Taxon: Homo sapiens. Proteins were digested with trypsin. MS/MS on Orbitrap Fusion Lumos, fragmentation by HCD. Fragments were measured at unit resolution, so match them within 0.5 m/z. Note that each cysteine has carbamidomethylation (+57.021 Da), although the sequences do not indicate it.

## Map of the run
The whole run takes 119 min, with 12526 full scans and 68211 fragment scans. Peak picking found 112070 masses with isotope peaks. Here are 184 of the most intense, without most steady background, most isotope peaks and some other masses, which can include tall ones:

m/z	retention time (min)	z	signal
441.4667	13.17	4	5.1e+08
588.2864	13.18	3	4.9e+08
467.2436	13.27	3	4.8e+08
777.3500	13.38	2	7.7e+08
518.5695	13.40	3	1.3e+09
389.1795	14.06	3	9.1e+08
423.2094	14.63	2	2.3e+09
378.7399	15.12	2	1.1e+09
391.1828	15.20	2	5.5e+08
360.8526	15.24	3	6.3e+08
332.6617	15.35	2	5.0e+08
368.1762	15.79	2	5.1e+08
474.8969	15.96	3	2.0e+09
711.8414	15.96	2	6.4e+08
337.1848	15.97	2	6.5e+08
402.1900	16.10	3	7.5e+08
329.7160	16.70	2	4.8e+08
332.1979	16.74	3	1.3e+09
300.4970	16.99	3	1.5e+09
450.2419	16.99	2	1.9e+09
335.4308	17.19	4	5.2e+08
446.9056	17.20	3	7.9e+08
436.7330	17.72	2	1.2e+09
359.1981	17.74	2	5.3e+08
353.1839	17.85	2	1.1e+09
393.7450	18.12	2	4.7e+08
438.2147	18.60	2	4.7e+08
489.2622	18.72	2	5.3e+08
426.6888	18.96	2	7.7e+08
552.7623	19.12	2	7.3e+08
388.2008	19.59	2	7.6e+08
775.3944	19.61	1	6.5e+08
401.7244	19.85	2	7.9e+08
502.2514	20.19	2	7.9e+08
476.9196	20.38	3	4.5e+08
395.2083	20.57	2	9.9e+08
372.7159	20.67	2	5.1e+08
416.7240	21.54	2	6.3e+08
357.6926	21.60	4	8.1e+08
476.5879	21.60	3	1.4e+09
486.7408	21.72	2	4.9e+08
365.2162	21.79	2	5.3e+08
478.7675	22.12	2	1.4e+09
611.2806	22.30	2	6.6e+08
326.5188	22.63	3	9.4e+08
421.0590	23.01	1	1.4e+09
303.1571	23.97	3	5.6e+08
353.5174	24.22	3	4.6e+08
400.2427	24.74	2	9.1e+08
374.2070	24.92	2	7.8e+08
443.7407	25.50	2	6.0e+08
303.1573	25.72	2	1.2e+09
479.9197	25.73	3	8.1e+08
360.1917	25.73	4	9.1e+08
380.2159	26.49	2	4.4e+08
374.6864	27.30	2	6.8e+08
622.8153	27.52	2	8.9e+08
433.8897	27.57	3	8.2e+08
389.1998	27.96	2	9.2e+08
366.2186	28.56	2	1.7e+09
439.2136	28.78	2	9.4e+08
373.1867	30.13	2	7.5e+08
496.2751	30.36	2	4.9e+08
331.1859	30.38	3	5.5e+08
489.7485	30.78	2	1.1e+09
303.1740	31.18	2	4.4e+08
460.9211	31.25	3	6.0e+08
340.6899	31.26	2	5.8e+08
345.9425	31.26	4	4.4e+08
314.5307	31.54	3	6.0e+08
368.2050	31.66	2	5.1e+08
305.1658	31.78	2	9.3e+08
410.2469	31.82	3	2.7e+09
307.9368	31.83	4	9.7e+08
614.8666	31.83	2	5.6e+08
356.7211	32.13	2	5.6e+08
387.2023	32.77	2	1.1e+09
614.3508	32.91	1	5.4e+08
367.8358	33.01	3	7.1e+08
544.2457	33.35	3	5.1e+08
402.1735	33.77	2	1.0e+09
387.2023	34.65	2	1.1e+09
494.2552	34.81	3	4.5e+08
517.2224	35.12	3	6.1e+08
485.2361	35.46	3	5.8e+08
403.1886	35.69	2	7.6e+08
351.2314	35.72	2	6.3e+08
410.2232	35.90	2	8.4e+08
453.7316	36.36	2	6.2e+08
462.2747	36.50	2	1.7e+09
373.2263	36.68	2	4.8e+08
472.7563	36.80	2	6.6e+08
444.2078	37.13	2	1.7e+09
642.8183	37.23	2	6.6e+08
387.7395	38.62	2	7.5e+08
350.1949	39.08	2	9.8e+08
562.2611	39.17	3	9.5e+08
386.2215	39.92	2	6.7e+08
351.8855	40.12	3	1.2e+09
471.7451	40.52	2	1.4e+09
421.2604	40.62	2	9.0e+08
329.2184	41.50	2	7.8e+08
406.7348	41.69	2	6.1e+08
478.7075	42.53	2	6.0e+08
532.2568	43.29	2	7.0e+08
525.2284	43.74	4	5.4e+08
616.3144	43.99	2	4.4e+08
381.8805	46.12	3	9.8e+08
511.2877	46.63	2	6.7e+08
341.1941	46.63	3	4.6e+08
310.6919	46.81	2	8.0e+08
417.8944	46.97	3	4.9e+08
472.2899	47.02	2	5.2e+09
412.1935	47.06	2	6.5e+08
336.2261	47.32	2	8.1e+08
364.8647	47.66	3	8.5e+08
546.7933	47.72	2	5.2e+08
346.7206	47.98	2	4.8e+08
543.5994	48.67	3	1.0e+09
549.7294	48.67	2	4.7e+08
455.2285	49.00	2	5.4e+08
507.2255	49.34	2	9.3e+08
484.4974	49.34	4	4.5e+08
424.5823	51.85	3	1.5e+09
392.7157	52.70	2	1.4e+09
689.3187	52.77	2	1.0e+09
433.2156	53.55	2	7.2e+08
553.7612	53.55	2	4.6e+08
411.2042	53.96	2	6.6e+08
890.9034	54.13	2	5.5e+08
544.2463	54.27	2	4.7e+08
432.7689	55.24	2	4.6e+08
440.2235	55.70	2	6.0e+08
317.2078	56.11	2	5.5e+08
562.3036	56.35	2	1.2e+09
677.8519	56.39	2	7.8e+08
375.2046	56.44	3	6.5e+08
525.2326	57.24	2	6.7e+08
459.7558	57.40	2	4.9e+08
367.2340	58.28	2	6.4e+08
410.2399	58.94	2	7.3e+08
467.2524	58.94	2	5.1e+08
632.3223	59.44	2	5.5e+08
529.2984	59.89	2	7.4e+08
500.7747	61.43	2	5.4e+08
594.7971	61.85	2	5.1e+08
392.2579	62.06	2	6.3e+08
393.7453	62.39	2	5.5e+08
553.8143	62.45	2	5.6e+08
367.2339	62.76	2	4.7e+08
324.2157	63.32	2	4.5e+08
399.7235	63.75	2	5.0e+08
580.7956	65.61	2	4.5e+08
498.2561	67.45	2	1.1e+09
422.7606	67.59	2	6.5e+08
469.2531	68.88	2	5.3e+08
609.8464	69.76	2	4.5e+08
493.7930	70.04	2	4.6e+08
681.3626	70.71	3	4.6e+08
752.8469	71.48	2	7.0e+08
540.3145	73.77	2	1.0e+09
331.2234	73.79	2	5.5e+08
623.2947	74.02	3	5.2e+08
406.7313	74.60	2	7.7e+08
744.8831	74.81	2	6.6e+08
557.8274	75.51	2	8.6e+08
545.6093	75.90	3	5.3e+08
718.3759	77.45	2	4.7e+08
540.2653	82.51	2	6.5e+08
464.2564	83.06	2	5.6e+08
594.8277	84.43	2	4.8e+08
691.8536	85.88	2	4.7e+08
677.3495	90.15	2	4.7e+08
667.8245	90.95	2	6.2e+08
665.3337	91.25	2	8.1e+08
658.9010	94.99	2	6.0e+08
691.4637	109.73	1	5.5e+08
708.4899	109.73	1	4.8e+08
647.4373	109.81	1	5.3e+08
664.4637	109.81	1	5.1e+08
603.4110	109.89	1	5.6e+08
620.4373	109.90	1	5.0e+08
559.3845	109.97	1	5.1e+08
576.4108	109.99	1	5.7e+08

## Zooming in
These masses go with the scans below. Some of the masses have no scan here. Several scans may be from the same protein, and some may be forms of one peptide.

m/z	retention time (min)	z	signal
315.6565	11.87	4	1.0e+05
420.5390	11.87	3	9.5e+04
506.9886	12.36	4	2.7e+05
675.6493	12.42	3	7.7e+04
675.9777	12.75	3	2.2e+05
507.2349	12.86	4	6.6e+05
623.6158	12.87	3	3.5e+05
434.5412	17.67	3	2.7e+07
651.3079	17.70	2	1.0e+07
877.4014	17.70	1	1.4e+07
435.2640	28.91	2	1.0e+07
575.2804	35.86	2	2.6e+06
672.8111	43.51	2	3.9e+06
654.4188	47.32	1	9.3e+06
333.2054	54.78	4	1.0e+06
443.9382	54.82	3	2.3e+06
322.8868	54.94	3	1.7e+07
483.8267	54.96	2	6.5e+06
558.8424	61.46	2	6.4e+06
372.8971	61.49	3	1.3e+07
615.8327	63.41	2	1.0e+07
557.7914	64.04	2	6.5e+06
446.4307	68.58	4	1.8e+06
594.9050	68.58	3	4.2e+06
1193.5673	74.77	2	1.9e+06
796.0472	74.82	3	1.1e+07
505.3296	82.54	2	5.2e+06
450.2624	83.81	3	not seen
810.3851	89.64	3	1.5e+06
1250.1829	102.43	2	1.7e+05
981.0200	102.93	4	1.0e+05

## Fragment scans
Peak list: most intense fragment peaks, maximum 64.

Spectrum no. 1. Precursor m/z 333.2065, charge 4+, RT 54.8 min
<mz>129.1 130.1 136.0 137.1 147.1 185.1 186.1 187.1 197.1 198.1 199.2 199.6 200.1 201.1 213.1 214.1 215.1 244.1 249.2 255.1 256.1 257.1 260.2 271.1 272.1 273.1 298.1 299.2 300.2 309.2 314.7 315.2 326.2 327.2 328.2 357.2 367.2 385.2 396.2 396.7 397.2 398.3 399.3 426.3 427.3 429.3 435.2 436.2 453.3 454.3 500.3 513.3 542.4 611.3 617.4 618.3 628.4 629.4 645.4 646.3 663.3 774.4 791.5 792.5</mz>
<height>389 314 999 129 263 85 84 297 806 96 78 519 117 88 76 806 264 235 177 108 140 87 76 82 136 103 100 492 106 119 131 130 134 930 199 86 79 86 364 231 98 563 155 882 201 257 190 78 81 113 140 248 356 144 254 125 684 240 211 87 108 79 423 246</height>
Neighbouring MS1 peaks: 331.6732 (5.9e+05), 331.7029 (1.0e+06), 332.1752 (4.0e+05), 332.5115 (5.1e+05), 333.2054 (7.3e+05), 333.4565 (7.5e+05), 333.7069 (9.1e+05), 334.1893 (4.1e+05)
Fragment annotation:
147.1,y1
260.2,y2
357.2,y3
513.3,y4
628.4,y5
314.7,y5(2+)
791.5,y6
396.2,y6(2+)
214.1,b2
327.2,b3
426.3,b4
129.1,y1-18
774.4,y6-17
197.1,b2-17
309.2,b3-18
299.2,a3
136.0,immonium Y
427.3,b4+i
629.4,y5+i
792.5,y6+i
Top candidate: GRLVLYDRPLK
How sure: confident, 99%
Source protein: RNA-binding protein 15 (RBM15, Q96T37)

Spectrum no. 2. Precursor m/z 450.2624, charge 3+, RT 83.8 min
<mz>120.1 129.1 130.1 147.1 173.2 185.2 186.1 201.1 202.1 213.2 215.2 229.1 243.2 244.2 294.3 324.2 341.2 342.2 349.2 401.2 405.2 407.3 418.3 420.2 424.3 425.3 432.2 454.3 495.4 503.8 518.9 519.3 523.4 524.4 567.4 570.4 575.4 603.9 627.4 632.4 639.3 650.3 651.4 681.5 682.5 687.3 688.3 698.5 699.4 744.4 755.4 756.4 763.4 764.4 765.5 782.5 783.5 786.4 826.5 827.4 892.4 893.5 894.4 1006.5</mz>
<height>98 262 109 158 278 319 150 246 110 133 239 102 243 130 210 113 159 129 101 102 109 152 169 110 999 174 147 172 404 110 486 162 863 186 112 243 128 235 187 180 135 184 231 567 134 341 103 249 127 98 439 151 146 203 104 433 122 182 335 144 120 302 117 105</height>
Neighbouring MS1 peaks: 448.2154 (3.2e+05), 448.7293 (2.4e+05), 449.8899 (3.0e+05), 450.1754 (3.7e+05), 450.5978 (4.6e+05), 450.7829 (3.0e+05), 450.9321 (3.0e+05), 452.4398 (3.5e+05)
Fragment annotation:
147.1,y1
294.3,y2
407.3,y3
570.4,y4
698.5,y5
755.4,y6
826.5,y7
424.3,b4
523.4,b5
651.4,b7
519.3,b10-18(2+)
495.4,a5
129.1,a1 or y1-18
120.1,immonium F
425.3,b4+i
524.4,b5+i
699.4,y5+i
756.4,y6+i
827.4,y7+i
Top candidate: RLPGVAGQYLFK
How sure: confident, 99%
Source protein: RNA N(6)-adenosine-methyltransferase METTL16 (METTL16, Q86W50)

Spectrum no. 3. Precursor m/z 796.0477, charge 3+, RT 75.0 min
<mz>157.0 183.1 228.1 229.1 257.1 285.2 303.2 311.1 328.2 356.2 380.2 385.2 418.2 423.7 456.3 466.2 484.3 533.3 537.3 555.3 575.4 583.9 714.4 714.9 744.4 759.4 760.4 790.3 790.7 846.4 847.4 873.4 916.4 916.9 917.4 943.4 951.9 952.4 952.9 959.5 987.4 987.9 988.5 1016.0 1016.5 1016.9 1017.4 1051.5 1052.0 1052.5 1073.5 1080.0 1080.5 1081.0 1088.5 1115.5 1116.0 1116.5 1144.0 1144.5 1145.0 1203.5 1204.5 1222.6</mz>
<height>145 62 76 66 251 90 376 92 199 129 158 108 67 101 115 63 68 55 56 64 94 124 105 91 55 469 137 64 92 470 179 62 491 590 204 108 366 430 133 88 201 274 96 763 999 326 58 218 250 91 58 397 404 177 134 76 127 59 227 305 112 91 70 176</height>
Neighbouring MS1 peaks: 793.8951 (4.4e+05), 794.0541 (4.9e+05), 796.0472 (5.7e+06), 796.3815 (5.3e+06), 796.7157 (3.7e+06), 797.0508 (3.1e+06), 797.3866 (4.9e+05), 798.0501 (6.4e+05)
Fragment annotation:
303.2,y2
418.2,y3
533.3,y4
759.4,y6
380.2,y6(2+)
846.4,y7
423.7,y7(2+)
959.5,y8
1088.5,y9
1203.5,y10
916.9,y15(2+)
952.4,y16(2+)
987.9,y17(2+)
1016.5,y18(2+)
1052.0,y19(2+)
1080.5,y20(2+)
1116.0,y21(2+)
744.4,y21(3+)
1144.5,y22(2+)
157.0,b2
228.1,b3
285.2,b4
356.2,b5
484.3,b7
555.3,b8
714.4,b15(2+)
466.2,b7-18
537.3,b8-18
257.1,a4
328.2,a5
385.2,a6
456.3,a7
790.3,precursor-18(3+)
760.4,y6+i
847.4,y7+i
1204.5,y10+i
Top candidate: VGAGAGAAPFREVDEISPEDDQR
How sure: confident, 99%
Source protein: RNA-binding protein 15 (RBM15, Q96T37)

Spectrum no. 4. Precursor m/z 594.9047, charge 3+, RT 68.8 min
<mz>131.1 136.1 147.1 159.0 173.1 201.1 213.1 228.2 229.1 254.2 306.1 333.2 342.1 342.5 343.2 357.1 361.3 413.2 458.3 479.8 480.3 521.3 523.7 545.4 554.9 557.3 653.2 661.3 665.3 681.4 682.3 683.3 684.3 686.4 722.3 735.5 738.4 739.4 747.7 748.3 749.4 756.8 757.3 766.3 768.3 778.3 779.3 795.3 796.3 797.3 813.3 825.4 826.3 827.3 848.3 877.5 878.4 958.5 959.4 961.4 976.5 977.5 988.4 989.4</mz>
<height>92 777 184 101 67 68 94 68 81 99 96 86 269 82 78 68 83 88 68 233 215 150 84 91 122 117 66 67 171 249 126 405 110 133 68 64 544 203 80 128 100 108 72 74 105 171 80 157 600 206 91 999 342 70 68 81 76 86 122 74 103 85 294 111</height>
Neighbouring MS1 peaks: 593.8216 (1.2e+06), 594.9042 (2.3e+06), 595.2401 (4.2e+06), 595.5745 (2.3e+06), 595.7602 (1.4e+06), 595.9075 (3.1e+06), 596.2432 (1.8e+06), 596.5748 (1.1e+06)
Fragment annotation:
795.3,y7
958.5,y8
479.8,y8(2+)
665.3,b5
988.4,b7
825.4,b6 or y13-18(2+)
136.1,immonium Y
989.4,b7+i
Top candidate: DCCNDCYLALEHGR
How sure: fairly confident, 85%
Source protein: Mediator of RNA polymerase II transcription subunit 13 (MED13, Q9UHV7)

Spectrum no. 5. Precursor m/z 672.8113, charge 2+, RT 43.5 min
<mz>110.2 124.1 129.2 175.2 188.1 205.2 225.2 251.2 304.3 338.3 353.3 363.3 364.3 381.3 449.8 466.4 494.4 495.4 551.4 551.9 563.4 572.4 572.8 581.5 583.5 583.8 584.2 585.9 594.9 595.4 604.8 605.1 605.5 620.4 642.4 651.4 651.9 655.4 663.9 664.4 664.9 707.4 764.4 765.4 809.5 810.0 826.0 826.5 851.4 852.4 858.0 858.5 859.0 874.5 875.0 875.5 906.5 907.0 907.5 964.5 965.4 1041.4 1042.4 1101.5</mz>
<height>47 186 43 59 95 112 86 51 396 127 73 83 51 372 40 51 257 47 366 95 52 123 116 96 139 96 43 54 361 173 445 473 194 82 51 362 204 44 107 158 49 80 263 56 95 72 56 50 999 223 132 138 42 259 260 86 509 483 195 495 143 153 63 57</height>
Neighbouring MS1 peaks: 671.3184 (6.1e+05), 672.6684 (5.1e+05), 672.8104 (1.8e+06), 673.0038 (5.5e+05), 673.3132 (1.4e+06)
Fragment annotation:
175.2,y1
304.3,y2
707.4,y7
764.4,y8
851.4,y9
964.5,y10
1101.5,y11
551.4,y11(2+)
594.9,y12(2+)
381.3,b3
494.4,b4
581.5,b5
1041.4,b11
363.3,b3-18
129.2,a1
353.3,a3
466.4,a4
620.4,y6 or b6-18
663.9,precursor-18(2+)
110.2,immonium H
495.4,b4+i
765.4,y8+i
852.4,y9+i
965.4,y10+i
1042.4,b11+i
Top candidate: (carb)-ISHLSGSGSGDER
How sure: leaning, 80%
Source protein: RNA-binding protein 15 (RBM15, Q96T37), if the peptide is right

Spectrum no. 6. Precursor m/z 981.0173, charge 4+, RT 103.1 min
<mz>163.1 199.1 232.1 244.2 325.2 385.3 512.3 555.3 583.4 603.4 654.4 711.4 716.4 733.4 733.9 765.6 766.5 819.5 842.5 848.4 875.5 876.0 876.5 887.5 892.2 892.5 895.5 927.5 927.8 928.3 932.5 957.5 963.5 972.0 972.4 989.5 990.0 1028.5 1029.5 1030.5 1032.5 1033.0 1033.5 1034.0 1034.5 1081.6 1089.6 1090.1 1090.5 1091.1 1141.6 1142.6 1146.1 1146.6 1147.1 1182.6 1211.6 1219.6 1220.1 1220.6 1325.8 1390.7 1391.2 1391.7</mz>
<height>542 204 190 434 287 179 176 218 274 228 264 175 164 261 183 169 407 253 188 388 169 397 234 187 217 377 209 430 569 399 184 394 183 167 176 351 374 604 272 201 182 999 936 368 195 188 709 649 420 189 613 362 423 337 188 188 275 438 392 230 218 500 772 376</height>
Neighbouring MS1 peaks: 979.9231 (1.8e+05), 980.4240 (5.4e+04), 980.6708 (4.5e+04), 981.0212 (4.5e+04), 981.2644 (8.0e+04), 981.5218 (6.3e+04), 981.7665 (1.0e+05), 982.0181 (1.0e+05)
Fragment annotation:
232.1,y2
766.5,y7
895.5,y8
1081.6,y10
1182.6,y11
819.5,y16(2+)
876.0,y17(2+)
932.5,y18(2+)
990.0,y19(2+)
1033.0,y20(2+)
1089.6,y21(2+)
1146.1,y22(2+)
1219.6,y23(2+)
1391.2,y27(2+)
927.8,y27(3+)
199.1,b2
512.3,b5
583.4,b6
654.4,b7
711.4,b8
842.5,b9
957.5,b10
1028.5,b11
1141.6,b12
972.4,b20(2+)
963.5,b20-18(2+)
555.3,y5-17 or a6
1325.8,b14 or b27-18(2+)
Top candidate: VVLAEAAGMDALPSSAFLLSNLLDAVVATADEPPPKN(deam)GR
How sure: fairly confident, 95%
Source protein: E3 ubiquitin-protein ligase TRIM71 (TRIM71, Q2Q1W2)

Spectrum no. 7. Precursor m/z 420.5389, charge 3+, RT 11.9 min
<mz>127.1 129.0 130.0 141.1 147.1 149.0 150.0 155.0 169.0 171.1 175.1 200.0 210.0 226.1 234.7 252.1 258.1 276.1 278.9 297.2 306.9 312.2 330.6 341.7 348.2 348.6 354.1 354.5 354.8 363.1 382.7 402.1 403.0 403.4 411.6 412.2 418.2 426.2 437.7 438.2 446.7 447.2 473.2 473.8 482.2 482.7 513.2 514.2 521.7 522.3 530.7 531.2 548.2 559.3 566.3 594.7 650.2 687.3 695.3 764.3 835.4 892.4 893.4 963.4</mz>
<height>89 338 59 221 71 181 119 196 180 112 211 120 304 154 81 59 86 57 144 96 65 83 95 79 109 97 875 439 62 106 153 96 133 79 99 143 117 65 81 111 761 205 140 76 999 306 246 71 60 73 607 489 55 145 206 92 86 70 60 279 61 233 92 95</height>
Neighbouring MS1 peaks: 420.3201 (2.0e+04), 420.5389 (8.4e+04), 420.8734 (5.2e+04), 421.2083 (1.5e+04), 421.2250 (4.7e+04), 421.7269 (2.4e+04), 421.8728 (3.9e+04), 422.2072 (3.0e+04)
Fragment annotation:
175.1,y1
312.2,y2
426.2,y3
513.2,y4
650.2,y5
764.3,y7
382.7,y7(2+)
835.4,y8
892.4,y9
446.7,y9(2+)
963.4,y10
482.2,y10(2+)
530.7,y11(2+)
566.3,y12(2+)
594.7,y13(2+)
129.0,b2
200.0,b3
297.2,b4
437.7,y9-18(2+)
473.2,y10-18(2+)
521.7,y11-18(2+)
354.1,y6(2+) or y11(3+)
418.2,y8(2+) or b11(2+)
514.2,y4+i
893.4,y9+i
Top candidate: AGAPAGAGGHSNHR
How sure: confident, 99%
Source protein: E3 ubiquitin-protein ligase TRIM71 (TRIM71, Q2Q1W2)

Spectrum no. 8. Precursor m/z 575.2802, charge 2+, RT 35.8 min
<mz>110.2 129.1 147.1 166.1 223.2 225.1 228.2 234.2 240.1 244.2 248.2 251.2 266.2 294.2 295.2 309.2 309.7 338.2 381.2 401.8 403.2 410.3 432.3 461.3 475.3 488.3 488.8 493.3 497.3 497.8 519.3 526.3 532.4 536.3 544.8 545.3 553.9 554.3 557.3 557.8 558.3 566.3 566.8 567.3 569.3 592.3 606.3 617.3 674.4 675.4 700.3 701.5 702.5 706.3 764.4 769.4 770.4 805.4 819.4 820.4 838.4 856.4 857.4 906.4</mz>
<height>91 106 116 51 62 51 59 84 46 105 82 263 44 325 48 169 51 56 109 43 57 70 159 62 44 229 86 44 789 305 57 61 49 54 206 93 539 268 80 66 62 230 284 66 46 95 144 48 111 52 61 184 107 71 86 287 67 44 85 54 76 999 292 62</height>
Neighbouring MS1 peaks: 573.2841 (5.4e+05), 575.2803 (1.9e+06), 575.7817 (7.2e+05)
Fragment annotation:
147.1,y1
248.2,y2
432.3,y4
519.3,y5
606.3,y6
769.4,y7
856.4,y8
497.3,y9(2+)
294.2,b2
381.2,b3
251.2,y5-18(2+)
838.4,y8-18
488.3,y9-18(2+)
526.3,b4-18
700.3,b6-18
266.2,a2
129.1,a1 or y1-18
566.3,precursor-18(2+)
110.2,immonium H
770.4,y7+i
857.4,y8+i
Top candidate: (carb)-LHSYSSPSTK
How sure: fairly confident, 85%
Source protein: RNA-binding protein 15 (RBM15, Q96T37)

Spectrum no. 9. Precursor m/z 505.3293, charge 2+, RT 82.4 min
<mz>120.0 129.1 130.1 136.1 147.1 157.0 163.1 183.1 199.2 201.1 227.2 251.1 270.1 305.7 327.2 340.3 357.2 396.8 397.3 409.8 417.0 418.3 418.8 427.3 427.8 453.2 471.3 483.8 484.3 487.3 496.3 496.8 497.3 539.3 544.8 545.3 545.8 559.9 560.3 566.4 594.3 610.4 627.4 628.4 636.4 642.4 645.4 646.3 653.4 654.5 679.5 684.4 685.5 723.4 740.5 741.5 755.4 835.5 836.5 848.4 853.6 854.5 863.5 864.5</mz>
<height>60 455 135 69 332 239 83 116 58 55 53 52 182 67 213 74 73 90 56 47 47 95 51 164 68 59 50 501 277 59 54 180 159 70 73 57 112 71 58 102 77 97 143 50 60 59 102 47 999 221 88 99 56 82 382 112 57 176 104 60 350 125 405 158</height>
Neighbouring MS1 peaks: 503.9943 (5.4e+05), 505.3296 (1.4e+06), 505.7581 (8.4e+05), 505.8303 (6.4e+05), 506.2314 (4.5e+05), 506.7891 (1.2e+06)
Fragment annotation:
147.1,y1
357.2,y3
471.3,y4
627.4,y5
740.5,y6
853.6,y7
427.3,y7(2+)
157.0,b1
270.1,b2
539.3,b4
653.4,b5
327.2,b5(2+)
863.5,b7
340.3,y3-17
453.2,y4-18
610.4,y5-17
723.4,y6-17
636.4,b5-17
129.1,a1
835.5,a7 or y7-18
496.3,precursor-18(2+)
628.4,y5+i
654.5,b5+i
741.5,y6+i
854.5,y7+i
864.5,b7+i
Top candidate: (carb)-IIIRNPIK
How sure: fairly confident, 85%
Source protein: RNA-binding protein 15 (RBM15, Q96T37)

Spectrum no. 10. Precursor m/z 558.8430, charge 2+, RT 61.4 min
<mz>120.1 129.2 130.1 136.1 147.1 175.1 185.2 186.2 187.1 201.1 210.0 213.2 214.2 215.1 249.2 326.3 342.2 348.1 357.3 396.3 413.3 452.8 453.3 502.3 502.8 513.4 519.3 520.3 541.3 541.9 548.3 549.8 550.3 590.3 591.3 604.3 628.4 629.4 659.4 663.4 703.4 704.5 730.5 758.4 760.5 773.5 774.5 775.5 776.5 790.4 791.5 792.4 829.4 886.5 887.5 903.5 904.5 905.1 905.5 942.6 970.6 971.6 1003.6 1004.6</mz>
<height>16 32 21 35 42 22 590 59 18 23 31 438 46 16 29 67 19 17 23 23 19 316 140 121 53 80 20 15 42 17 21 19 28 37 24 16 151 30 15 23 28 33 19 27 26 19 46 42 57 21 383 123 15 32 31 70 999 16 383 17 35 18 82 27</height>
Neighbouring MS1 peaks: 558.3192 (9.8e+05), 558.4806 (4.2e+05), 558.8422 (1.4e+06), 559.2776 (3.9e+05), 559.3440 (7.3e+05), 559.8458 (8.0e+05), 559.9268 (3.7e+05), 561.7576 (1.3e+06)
Compared with scan 1, the neutral mass is about 213.13 Da lighter. Recurring here: scan 1's y1, y3, y4, y5, y6 and y6(2+). Shifted by that mass: scan 1's b4 to 213.2 (b2 here).
Fragment annotation:
147.1,y1
357.3,y3
513.4,y4
628.4,y5
791.5,y6
396.3,y6(2+)
904.5,y7
452.8,y7(2+)
1003.6,y8
502.3,y8(2+)
213.2,b2
326.3,b3
604.3,b5
760.5,b6
970.6,b8
129.2,y1-18
773.5,y6-18
774.5,y6-17
886.5,y7-18
185.2,a2
136.1,immonium Y
629.4,y5+i
792.4,y6+i
971.6,b8+i
1004.6,y8+i
Top candidate: LVLYDRPLK
How sure: confident, 99%
Source protein: RNA-binding protein 15 (RBM15, Q96T37)

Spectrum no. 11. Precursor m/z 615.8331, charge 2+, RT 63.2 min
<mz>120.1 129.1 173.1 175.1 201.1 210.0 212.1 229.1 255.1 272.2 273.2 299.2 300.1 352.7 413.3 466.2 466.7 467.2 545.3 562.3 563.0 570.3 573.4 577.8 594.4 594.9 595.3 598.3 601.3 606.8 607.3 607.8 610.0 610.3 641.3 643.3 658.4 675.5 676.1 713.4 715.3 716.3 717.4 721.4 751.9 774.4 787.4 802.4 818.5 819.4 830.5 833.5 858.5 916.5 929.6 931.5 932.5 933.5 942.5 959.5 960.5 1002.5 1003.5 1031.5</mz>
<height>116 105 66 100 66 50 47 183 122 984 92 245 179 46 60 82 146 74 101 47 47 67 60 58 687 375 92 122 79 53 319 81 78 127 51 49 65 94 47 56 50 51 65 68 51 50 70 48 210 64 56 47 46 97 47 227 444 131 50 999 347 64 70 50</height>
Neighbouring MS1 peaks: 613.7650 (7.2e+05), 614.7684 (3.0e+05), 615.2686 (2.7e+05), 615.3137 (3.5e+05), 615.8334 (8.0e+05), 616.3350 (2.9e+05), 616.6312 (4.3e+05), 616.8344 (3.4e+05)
Fragment annotation:
175.1,y1
272.2,y2
601.3,y5
932.5,y8
466.7,y8(2+)
299.2,b2
717.4,b6
830.5,b7
959.5,b8
255.1,y2-17
818.5,y7-17
942.5,b8-17
607.3,precursor-18(2+)
819.4,y7-17+i
933.5,y8+i
960.5,b8+i
Top candidate: (carb)-VRPAYSLEPR
How sure: leaning, 75%
Source protein: RNA-binding protein 15 (RBM15, Q96T37), if the peptide is right

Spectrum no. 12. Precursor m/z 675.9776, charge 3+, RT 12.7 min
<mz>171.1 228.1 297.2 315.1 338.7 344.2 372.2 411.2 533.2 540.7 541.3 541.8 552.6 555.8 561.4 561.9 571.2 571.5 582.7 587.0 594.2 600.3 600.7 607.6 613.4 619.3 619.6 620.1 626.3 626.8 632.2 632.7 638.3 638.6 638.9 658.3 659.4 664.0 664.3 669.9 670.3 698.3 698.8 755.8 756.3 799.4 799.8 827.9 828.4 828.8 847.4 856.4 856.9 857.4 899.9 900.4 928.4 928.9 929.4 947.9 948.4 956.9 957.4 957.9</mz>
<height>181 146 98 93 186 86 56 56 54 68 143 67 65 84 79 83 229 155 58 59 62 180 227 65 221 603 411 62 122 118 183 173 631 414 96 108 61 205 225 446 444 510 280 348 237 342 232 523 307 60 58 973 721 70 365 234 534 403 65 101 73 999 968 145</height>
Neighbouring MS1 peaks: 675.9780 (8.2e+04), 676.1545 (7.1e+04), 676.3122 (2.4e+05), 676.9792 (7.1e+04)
Fragment annotation:
338.7,y7(2+)
582.7,y12(2+)
626.3,y13(2+)
698.3,y15(2+)
755.8,y16(2+)
799.4,y17(2+)
827.9,y18(2+)
856.4,y19(2+)
571.5,y19(3+)
899.9,y20(2+)
928.4,y21(2+)
619.3,y21(3+)
956.9,y22(2+)
638.3,y22(3+)
171.1,b2
228.1,b3
315.1,b4
372.2,b5
658.3,y7-18
847.4,y19-18(2+)
297.2,b4-18
411.2,b6-18
344.2,a5
613.4,b8-18 or y21-18(3+)
Top candidate: LGGSGGSN(deam)GSSSGKTDSGGGSRR
How sure: fairly confident, 90%
Source protein: RNA-binding protein 15 (RBM15, Q96T37)

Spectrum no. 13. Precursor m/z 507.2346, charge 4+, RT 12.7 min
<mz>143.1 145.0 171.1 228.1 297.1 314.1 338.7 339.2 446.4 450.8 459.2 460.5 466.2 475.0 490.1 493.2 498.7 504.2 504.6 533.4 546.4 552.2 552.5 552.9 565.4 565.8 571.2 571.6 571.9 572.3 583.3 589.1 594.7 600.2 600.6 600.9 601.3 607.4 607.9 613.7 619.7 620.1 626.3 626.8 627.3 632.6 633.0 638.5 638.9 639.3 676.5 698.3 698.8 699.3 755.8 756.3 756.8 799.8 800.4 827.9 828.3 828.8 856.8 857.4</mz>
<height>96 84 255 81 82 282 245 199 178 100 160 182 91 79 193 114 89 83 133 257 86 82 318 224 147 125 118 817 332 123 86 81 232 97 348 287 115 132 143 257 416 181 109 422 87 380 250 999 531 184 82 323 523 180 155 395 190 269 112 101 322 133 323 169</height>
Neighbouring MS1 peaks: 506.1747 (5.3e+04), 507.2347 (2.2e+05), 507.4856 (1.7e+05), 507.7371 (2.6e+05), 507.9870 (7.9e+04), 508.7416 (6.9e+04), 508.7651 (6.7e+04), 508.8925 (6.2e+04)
Fragment annotation:
676.5,y7
626.8,y13(2+)
698.8,y15(2+)
756.3,y16(2+)
828.3,y18(2+)
552.5,y18(3+)
856.8,y19(2+)
571.6,y19(3+)
600.6,y20(3+)
619.7,y21(3+)
638.5,y22(3+)
171.1,b2
228.1,b3
572.3,y6-17
297.1,b4-18
143.1,a2
466.2,y15(3+) or b12-18(2+)
Top candidate: LGGSGGSN(deam)GSSSGKTDSGGGSRR
How sure: tentative, 45%
Source protein: RNA-binding protein 15 (RBM15, Q96T37), if the peptide is right

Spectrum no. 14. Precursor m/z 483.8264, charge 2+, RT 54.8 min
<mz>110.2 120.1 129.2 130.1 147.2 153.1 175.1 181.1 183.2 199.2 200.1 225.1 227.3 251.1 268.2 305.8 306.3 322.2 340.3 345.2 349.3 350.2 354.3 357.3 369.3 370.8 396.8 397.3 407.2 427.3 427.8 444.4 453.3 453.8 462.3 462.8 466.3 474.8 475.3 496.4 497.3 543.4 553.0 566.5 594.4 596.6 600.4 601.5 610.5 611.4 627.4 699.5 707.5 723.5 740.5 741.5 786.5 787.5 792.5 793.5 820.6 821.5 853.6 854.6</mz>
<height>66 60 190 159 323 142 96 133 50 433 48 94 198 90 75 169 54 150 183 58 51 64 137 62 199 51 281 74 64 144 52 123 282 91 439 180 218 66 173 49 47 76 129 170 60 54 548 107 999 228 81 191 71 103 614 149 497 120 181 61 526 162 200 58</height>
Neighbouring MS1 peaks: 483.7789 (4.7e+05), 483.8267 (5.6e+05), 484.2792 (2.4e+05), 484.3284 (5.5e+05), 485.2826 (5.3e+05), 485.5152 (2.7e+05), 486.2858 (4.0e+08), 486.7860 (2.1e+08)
Against scan 9, this peptide measures about 43.01 Da lighter. Shared peaks include that scan's y1, y3, y5, y6, y7 and y7(2+). Shifted by that mass: that scan's b2 to 227.3, b4 to 496.4, b5 to 610.5, b7 to 820.6.
Fragment annotation:
147.2,y1
357.3,y3
627.4,y5
740.5,y6
370.8,y6(2+)
853.6,y7
427.3,y7(2+)
227.3,b2
340.3,b3
496.4,b4
610.5,b5
707.5,b6
354.3,b6(2+)
820.6,b7
129.2,y1-18
453.3,y4-18
723.5,y6-17
322.2,b3-18
199.2,a2
792.5,a7
474.8,precursor-18(2+)
611.4,b5+i
741.5,y6+i
821.5,b7+i
854.6,y7+i
Top candidate: IIIRNPIK
How sure: confident, 99%
Source protein: RNA-binding protein 15 (RBM15, Q96T37)

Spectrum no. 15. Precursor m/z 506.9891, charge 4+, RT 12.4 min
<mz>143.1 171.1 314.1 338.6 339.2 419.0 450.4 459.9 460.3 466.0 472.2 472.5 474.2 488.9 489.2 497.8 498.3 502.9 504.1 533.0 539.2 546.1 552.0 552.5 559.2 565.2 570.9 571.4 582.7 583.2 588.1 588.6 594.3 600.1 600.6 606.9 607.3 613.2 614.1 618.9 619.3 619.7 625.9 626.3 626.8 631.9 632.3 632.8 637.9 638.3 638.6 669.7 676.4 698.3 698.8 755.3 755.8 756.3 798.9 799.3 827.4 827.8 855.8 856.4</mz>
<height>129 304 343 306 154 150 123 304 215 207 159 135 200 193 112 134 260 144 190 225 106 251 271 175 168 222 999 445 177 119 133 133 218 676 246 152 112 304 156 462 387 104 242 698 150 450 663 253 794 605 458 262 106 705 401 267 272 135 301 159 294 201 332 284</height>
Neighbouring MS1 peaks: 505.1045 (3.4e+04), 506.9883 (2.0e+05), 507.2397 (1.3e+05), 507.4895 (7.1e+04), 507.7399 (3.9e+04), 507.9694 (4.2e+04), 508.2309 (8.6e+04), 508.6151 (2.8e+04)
Against scan 12, the neutral mass is about 0.98 Da lighter. Recurring here: that scan's y7(2+), y12(2+), y13(2+), y15(2+), y16(2+), y17(2+), y21(3+) and y22(3+).
Fragment annotation:
676.4,y7
338.6,y7(2+)
539.2,y11(2+)
582.7,y12(2+)
626.3,y13(2+)
669.7,y14(2+)
698.3,y15(2+)
755.8,y16(2+)
798.9,y17(2+)
827.4,y18(2+)
855.8,y19(2+)
570.9,y19(3+)
600.1,y20(3+)
619.3,y21(3+)
638.3,y22(3+)
171.1,b2
143.1,a2
Top candidate: LGGSGGSNGSSSGKTDSGGGSRR
How sure: confident, 99%
Source protein: RNA-binding protein 15 (RBM15, Q96T37)

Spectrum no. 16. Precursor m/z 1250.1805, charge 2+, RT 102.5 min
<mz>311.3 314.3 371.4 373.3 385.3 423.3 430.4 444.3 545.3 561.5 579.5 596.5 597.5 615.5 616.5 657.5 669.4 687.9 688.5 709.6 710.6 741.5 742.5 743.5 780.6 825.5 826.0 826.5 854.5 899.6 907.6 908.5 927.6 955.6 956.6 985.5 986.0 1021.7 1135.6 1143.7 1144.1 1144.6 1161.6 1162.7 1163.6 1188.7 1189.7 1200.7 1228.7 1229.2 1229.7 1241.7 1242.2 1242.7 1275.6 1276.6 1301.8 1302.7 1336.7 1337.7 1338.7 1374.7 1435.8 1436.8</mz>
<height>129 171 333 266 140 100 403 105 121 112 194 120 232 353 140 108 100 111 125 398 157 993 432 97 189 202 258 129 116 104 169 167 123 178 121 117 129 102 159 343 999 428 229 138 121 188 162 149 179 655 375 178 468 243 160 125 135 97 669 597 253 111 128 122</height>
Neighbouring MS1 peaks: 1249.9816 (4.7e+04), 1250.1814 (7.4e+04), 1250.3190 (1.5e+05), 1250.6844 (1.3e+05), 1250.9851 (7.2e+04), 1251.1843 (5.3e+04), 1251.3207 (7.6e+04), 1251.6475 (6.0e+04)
Fragment annotation: -
Top candidate: none found

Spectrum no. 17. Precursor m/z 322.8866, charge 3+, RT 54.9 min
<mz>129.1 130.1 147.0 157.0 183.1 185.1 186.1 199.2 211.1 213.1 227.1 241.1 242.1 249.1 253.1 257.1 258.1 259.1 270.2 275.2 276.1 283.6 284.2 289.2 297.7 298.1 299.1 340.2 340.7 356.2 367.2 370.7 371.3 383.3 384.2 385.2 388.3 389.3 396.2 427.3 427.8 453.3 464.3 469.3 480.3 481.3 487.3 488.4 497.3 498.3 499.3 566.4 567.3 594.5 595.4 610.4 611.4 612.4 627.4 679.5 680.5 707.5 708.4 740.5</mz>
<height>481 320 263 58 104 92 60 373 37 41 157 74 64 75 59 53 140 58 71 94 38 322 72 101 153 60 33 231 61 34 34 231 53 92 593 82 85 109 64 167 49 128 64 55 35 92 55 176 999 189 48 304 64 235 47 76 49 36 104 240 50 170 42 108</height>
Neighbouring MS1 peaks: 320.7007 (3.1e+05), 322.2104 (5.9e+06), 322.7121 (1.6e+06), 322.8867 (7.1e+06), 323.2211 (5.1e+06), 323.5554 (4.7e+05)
Same neutral mass as scan 14, at another charge and at about the same time. Recurring here: that scan's b3, b5, b6, y1, y5, y6, y6(2+) and y7(2+).
Fragment annotation:
147.0,y1
627.4,y5
740.5,y6
370.7,y6(2+)
427.3,y7(2+)
227.1,b2
340.2,b3
610.4,b5
707.5,b6
129.1,y1-18
199.2,a2
708.4,b6+i
Top candidate: IIIRNPIK
How sure: confident, 99%
Source protein: RNA-binding protein 15 (RBM15, Q96T37)

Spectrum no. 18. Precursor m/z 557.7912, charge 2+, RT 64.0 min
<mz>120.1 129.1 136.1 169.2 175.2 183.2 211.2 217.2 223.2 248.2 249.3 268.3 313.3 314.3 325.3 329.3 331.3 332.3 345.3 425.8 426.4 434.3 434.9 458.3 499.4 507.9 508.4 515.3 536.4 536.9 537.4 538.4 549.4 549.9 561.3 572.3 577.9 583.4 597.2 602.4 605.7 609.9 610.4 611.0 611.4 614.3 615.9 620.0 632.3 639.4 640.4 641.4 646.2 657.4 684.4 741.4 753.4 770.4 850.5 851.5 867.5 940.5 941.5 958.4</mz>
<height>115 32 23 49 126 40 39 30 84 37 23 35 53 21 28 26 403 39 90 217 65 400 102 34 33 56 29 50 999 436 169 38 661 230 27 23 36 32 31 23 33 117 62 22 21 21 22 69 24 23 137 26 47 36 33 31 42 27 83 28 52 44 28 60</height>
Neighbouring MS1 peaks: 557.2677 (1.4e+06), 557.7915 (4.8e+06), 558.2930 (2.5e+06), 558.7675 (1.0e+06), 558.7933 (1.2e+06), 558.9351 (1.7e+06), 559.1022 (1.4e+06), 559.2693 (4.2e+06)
Fragment annotation:
175.2,y1
331.3,y2
657.4,y6
329.3,y6(2+)
770.4,y7
867.5,y8
434.3,y8(2+)
248.2,b2
345.3,b3
458.3,b4
515.3,b5
572.3,b6
940.5,b9
313.3,y2-18
583.4,y5-17
639.4,y6-18
640.4,y6-17
850.5,y8-17
120.1,immonium F
851.5,y8-17+i
941.5,b9+i
Top candidate: (carb)-GFPLGGPDRR
How sure: fairly confident, 90%
Source protein: RNA-binding protein 15 (RBM15, Q96T37) (or a close relative)

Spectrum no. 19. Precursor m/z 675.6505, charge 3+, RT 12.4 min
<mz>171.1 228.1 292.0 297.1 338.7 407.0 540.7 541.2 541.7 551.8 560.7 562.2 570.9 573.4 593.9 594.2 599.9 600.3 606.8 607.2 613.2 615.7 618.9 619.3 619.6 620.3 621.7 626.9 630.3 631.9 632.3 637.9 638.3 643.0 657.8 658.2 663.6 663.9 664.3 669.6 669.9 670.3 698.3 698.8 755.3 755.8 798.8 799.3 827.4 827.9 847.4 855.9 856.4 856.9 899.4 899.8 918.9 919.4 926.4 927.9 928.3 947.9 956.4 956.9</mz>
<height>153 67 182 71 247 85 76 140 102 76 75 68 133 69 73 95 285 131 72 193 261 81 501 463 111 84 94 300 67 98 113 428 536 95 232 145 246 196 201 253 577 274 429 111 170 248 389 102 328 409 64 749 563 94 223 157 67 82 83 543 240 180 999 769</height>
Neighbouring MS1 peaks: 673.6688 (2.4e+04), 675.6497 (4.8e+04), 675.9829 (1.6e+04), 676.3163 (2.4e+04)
The same neutral mass as scan 15, in a different charge state and at about the same time. Shared peaks include that scan's y7(2+), y15(2+), y16(2+), y17(2+), y18(2+), y19(2+), y21(3+) and y22(3+).
Fragment annotation:
338.7,y7(2+)
698.3,y15(2+)
755.8,y16(2+)
798.8,y17(2+)
827.4,y18(2+)
855.9,y19(2+)
899.4,y20(2+)
927.9,y21(2+)
618.9,y21(3+)
956.4,y22(2+)
638.3,y22(3+)
171.1,b2
228.1,b3
630.3,b8
926.4,b22(2+)
918.9,y21-18(2+)
297.1,b4-18
613.2,b8-17 or y21-18(3+)
Top candidate: LGGSGGSNGSSSGKTDSGGGSRR
How sure: confident, 99%
Source protein: RNA-binding protein 15 (RBM15, Q96T37)

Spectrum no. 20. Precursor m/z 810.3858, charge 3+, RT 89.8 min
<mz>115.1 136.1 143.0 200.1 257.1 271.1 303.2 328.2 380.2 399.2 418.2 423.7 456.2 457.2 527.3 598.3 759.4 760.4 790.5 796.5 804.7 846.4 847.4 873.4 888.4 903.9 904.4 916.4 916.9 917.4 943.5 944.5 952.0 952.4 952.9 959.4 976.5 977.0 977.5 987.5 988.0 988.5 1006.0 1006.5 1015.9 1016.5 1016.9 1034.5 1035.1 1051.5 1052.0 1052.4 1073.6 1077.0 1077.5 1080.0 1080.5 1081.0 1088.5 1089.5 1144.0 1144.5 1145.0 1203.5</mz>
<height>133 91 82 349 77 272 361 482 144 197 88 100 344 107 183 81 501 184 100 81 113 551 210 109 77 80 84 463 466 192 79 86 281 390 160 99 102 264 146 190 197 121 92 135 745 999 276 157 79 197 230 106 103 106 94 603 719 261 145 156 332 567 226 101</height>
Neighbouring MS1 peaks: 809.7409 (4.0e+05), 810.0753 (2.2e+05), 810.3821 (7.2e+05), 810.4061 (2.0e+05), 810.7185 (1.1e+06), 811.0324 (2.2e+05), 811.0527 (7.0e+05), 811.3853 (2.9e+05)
Compared with scan 3, the neutral mass is about 43.01 Da heavier. Shared peaks include that scan's y10, y15(2+), y16(2+), y17(2+), y18(2+), y19(2+), y20(2+) and y22(2+). Shifted by that mass: scan 3's b2 to 200.1, b3 to 271.1, b4 to 328.2, b5 to 399.2, b7 to 527.3.
Fragment annotation:
303.2,y2
418.2,y3
759.4,y6
380.2,y6(2+)
846.4,y7
423.7,y7(2+)
959.4,y8
1088.5,y9
1203.5,y10
916.4,y15(2+)
952.4,y16(2+)
987.5,y17(2+)
1016.5,y18(2+)
1052.0,y19(2+)
1080.5,y20(2+)
1144.5,y22(2+)
143.0,b1
200.1,b2
271.1,b3
328.2,b4
399.2,b5
456.2,b6
527.3,b7
598.3,b8
1006.5,b20(2+)
115.1,a1
804.7,precursor-18(3+)
457.2,b6+i
760.4,y6+i
847.4,y7+i
Top candidate: (carb)-VGAGAGAAPFREVDEISPEDDQR
How sure: fairly confident, 90%
Source protein: RNA-binding protein 15 (RBM15, Q96T37)

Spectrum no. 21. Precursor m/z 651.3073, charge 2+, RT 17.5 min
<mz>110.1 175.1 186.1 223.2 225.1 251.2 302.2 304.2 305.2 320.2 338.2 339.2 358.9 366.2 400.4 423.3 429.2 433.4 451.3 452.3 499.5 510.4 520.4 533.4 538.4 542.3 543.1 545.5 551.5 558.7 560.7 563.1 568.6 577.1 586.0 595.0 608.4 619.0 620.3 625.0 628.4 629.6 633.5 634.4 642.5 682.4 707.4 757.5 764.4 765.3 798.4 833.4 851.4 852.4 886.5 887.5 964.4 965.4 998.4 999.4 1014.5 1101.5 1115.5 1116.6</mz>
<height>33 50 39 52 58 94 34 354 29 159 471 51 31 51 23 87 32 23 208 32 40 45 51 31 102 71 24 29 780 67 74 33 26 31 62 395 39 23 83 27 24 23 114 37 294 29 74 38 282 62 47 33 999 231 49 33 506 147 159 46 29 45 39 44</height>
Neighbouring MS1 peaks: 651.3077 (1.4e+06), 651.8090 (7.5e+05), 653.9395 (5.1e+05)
Fragment annotation:
175.1,y1
304.2,y2
620.3,y6
707.4,y7
764.4,y8
851.4,y9
964.4,y10
1101.5,y11
551.5,y11(2+)
595.0,y12(2+)
338.2,b3
451.3,b4
538.4,b5
682.4,b7
998.4,b11
833.4,y9-18
320.2,b3-18
433.4,b4-18
520.4,b5-18
423.3,a4
510.4,a5
642.5,precursor-18(2+)
110.1,immonium H
452.3,b4+i
765.3,y8+i
852.4,y9+i
965.4,y10+i
999.4,b11+i
Top candidate: ISHLSGSGSGDER
How sure: confident, 99%
Source protein: RNA-binding protein 15 (RBM15, Q96T37)

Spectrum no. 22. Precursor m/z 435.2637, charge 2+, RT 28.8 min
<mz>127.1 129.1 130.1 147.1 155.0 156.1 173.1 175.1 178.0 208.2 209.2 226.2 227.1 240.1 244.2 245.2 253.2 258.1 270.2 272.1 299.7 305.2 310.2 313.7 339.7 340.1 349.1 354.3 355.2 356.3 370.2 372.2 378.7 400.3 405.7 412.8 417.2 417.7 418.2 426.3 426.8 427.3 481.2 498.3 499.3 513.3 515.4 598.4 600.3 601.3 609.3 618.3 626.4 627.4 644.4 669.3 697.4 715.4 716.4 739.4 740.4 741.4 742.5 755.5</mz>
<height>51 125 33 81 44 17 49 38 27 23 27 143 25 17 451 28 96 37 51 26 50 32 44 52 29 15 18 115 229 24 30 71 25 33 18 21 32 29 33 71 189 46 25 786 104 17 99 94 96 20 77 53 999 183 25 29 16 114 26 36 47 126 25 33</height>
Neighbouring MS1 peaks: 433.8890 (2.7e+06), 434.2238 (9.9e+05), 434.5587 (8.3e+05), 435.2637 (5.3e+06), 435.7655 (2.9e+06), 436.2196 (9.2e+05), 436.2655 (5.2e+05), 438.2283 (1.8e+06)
Fragment annotation:
147.1,y1
244.2,y2
372.2,y3
600.3,y5
378.7,y6(2+)
270.2,b2
498.3,b4
626.4,b5
129.1,y1-18
226.2,y2-18
354.3,y3-18
739.4,y6-17
253.2,b2-17
481.2,b4-17
609.3,b5-17
598.4,a5
355.2,y3-17 or a3
499.3,b4+i
601.3,y5+i
627.4,b5+i
Top candidate: LRLDQPK
How sure: leaning, 80%

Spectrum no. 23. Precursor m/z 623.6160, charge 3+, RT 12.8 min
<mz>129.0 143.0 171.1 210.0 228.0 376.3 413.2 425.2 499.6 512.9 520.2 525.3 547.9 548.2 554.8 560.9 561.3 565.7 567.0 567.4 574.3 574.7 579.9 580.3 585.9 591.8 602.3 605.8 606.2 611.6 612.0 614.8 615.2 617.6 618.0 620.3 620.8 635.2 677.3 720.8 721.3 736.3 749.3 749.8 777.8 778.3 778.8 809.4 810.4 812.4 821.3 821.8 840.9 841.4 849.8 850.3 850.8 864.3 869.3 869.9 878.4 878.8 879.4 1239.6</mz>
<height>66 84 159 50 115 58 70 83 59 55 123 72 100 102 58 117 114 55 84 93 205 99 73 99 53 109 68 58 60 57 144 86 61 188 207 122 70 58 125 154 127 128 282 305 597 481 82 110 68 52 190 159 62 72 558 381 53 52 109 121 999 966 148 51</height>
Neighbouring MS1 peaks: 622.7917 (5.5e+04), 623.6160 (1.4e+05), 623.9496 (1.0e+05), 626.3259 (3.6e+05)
Relative to scan 15, this peptide measures about 156.10 Da lighter. The peaks in common include that scan's b2. Moved by the same mass, divided by the ion's charge: scan 15's y7 to 520.2 (y6 here), y14(2+) to 591.8 (y13(2+) here), y15(2+) to 620.3 (y14(2+) here), y16(2+) to 677.3 (y15(2+) here), y17(2+) to 720.8 (y16(2+) here).
Fragment annotation:
376.3,y4
520.2,y6
635.2,y7
736.3,y8
864.3,y9
591.8,y13(2+)
1239.6,y14
620.3,y14(2+)
677.3,y15(2+)
720.8,y16(2+)
749.8,y17(2+)
777.8,y18(2+)
821.3,y19(2+)
849.8,y20(2+)
878.4,y21(2+)
171.1,b2
228.0,b3
567.4,b14(2+)
812.4,y19-18(2+)
840.9,y20-18(2+)
869.3,y21-18(2+)
210.0,b3-18
143.0,a2
602.3,a8
548.2,y12(2+) or y19(3+)
Top candidate: LGGSGGSNGSSSGKTDSGGGSR
How sure: confident, 99%
Source protein: RNA-binding protein 15 (RBM15, Q96T37)

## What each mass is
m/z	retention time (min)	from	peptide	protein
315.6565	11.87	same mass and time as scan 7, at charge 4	AGAPAGAGGHSNHR	TRIM71
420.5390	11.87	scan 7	AGAPAGAGGHSNHR	TRIM71
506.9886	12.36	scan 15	LGGSGGSNGSSSGKTDSGGGSRR	RBM15
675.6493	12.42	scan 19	LGGSGGSNGSSSGKTDSGGGSRR	RBM15
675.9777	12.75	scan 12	LGGSGGSN(deam)GSSSGKTDSGGGSRR	RBM15
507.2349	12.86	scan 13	LGGSGGSN(deam)GSSSGKTDSGGGSRR (only a guess)	RBM15, if the peptide is right
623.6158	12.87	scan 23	LGGSGGSNGSSSGKTDSGGGSR	RBM15
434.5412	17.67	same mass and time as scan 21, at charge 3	ISHLSGSGSGDER	RBM15
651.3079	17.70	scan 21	ISHLSGSGSGDER	RBM15
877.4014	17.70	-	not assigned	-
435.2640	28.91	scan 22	LRLDQPK (uncertain)	-
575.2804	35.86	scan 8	(carb)-LHSYSSPSTK	RBM15
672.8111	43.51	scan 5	(carb)-ISHLSGSGSGDER (uncertain)	RBM15, if the peptide is right
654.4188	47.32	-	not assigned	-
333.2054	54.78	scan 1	GRLVLYDRPLK	RBM15
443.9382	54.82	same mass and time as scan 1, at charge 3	GRLVLYDRPLK	RBM15
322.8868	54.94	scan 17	IIIRNPIK	RBM15
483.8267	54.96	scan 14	IIIRNPIK	RBM15
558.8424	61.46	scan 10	LVLYDRPLK	RBM15
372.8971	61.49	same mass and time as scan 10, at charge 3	LVLYDRPLK	RBM15
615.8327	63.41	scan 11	(carb)-VRPAYSLEPR (uncertain)	RBM15, if the peptide is right
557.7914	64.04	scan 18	(carb)-GFPLGGPDRR	RBM15 (or a close relative)
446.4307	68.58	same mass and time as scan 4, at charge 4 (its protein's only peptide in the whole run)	DCCNDCYLALEHGR	MED13 (rests on one peptide)
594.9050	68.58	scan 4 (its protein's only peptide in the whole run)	DCCNDCYLALEHGR	MED13 (rests on one peptide)
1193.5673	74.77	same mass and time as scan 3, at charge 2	VGAGAGAAPFREVDEISPEDDQR	RBM15
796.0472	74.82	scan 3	VGAGAGAAPFREVDEISPEDDQR	RBM15
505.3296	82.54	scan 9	(carb)-IIIRNPIK	RBM15
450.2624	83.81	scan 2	RLPGVAGQYLFK	METTL16
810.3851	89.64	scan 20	(carb)-VGAGAGAAPFREVDEISPEDDQR	RBM15
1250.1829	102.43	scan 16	not assigned	-
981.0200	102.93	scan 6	VVLAEAAGMDALPSSAFLLSNLLDAVVATADEPPPKN(deam)GR	TRIM71

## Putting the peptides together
- Scans 1, 3, 8, 9, 10, 12, 14, 15, 17, 18, 19, 20, 21 and 23: 9 peptides of RNA-binding protein 15 (RBM15, Q96T37). These scans cover residues 74-96, 123-132, 204-216, 236-246, 349-371, 438-445 and 512-521 of its 977 residues. 1 of the peptides could also come from a close relative. Scans 5, 11 and 13 may belong here too.
- Scans 6 and 7: 2 peptides of E3 ubiquitin-protein ligase TRIM71 (TRIM71, Q2Q1W2). These scans cover residues 98-150 of its 868 residues.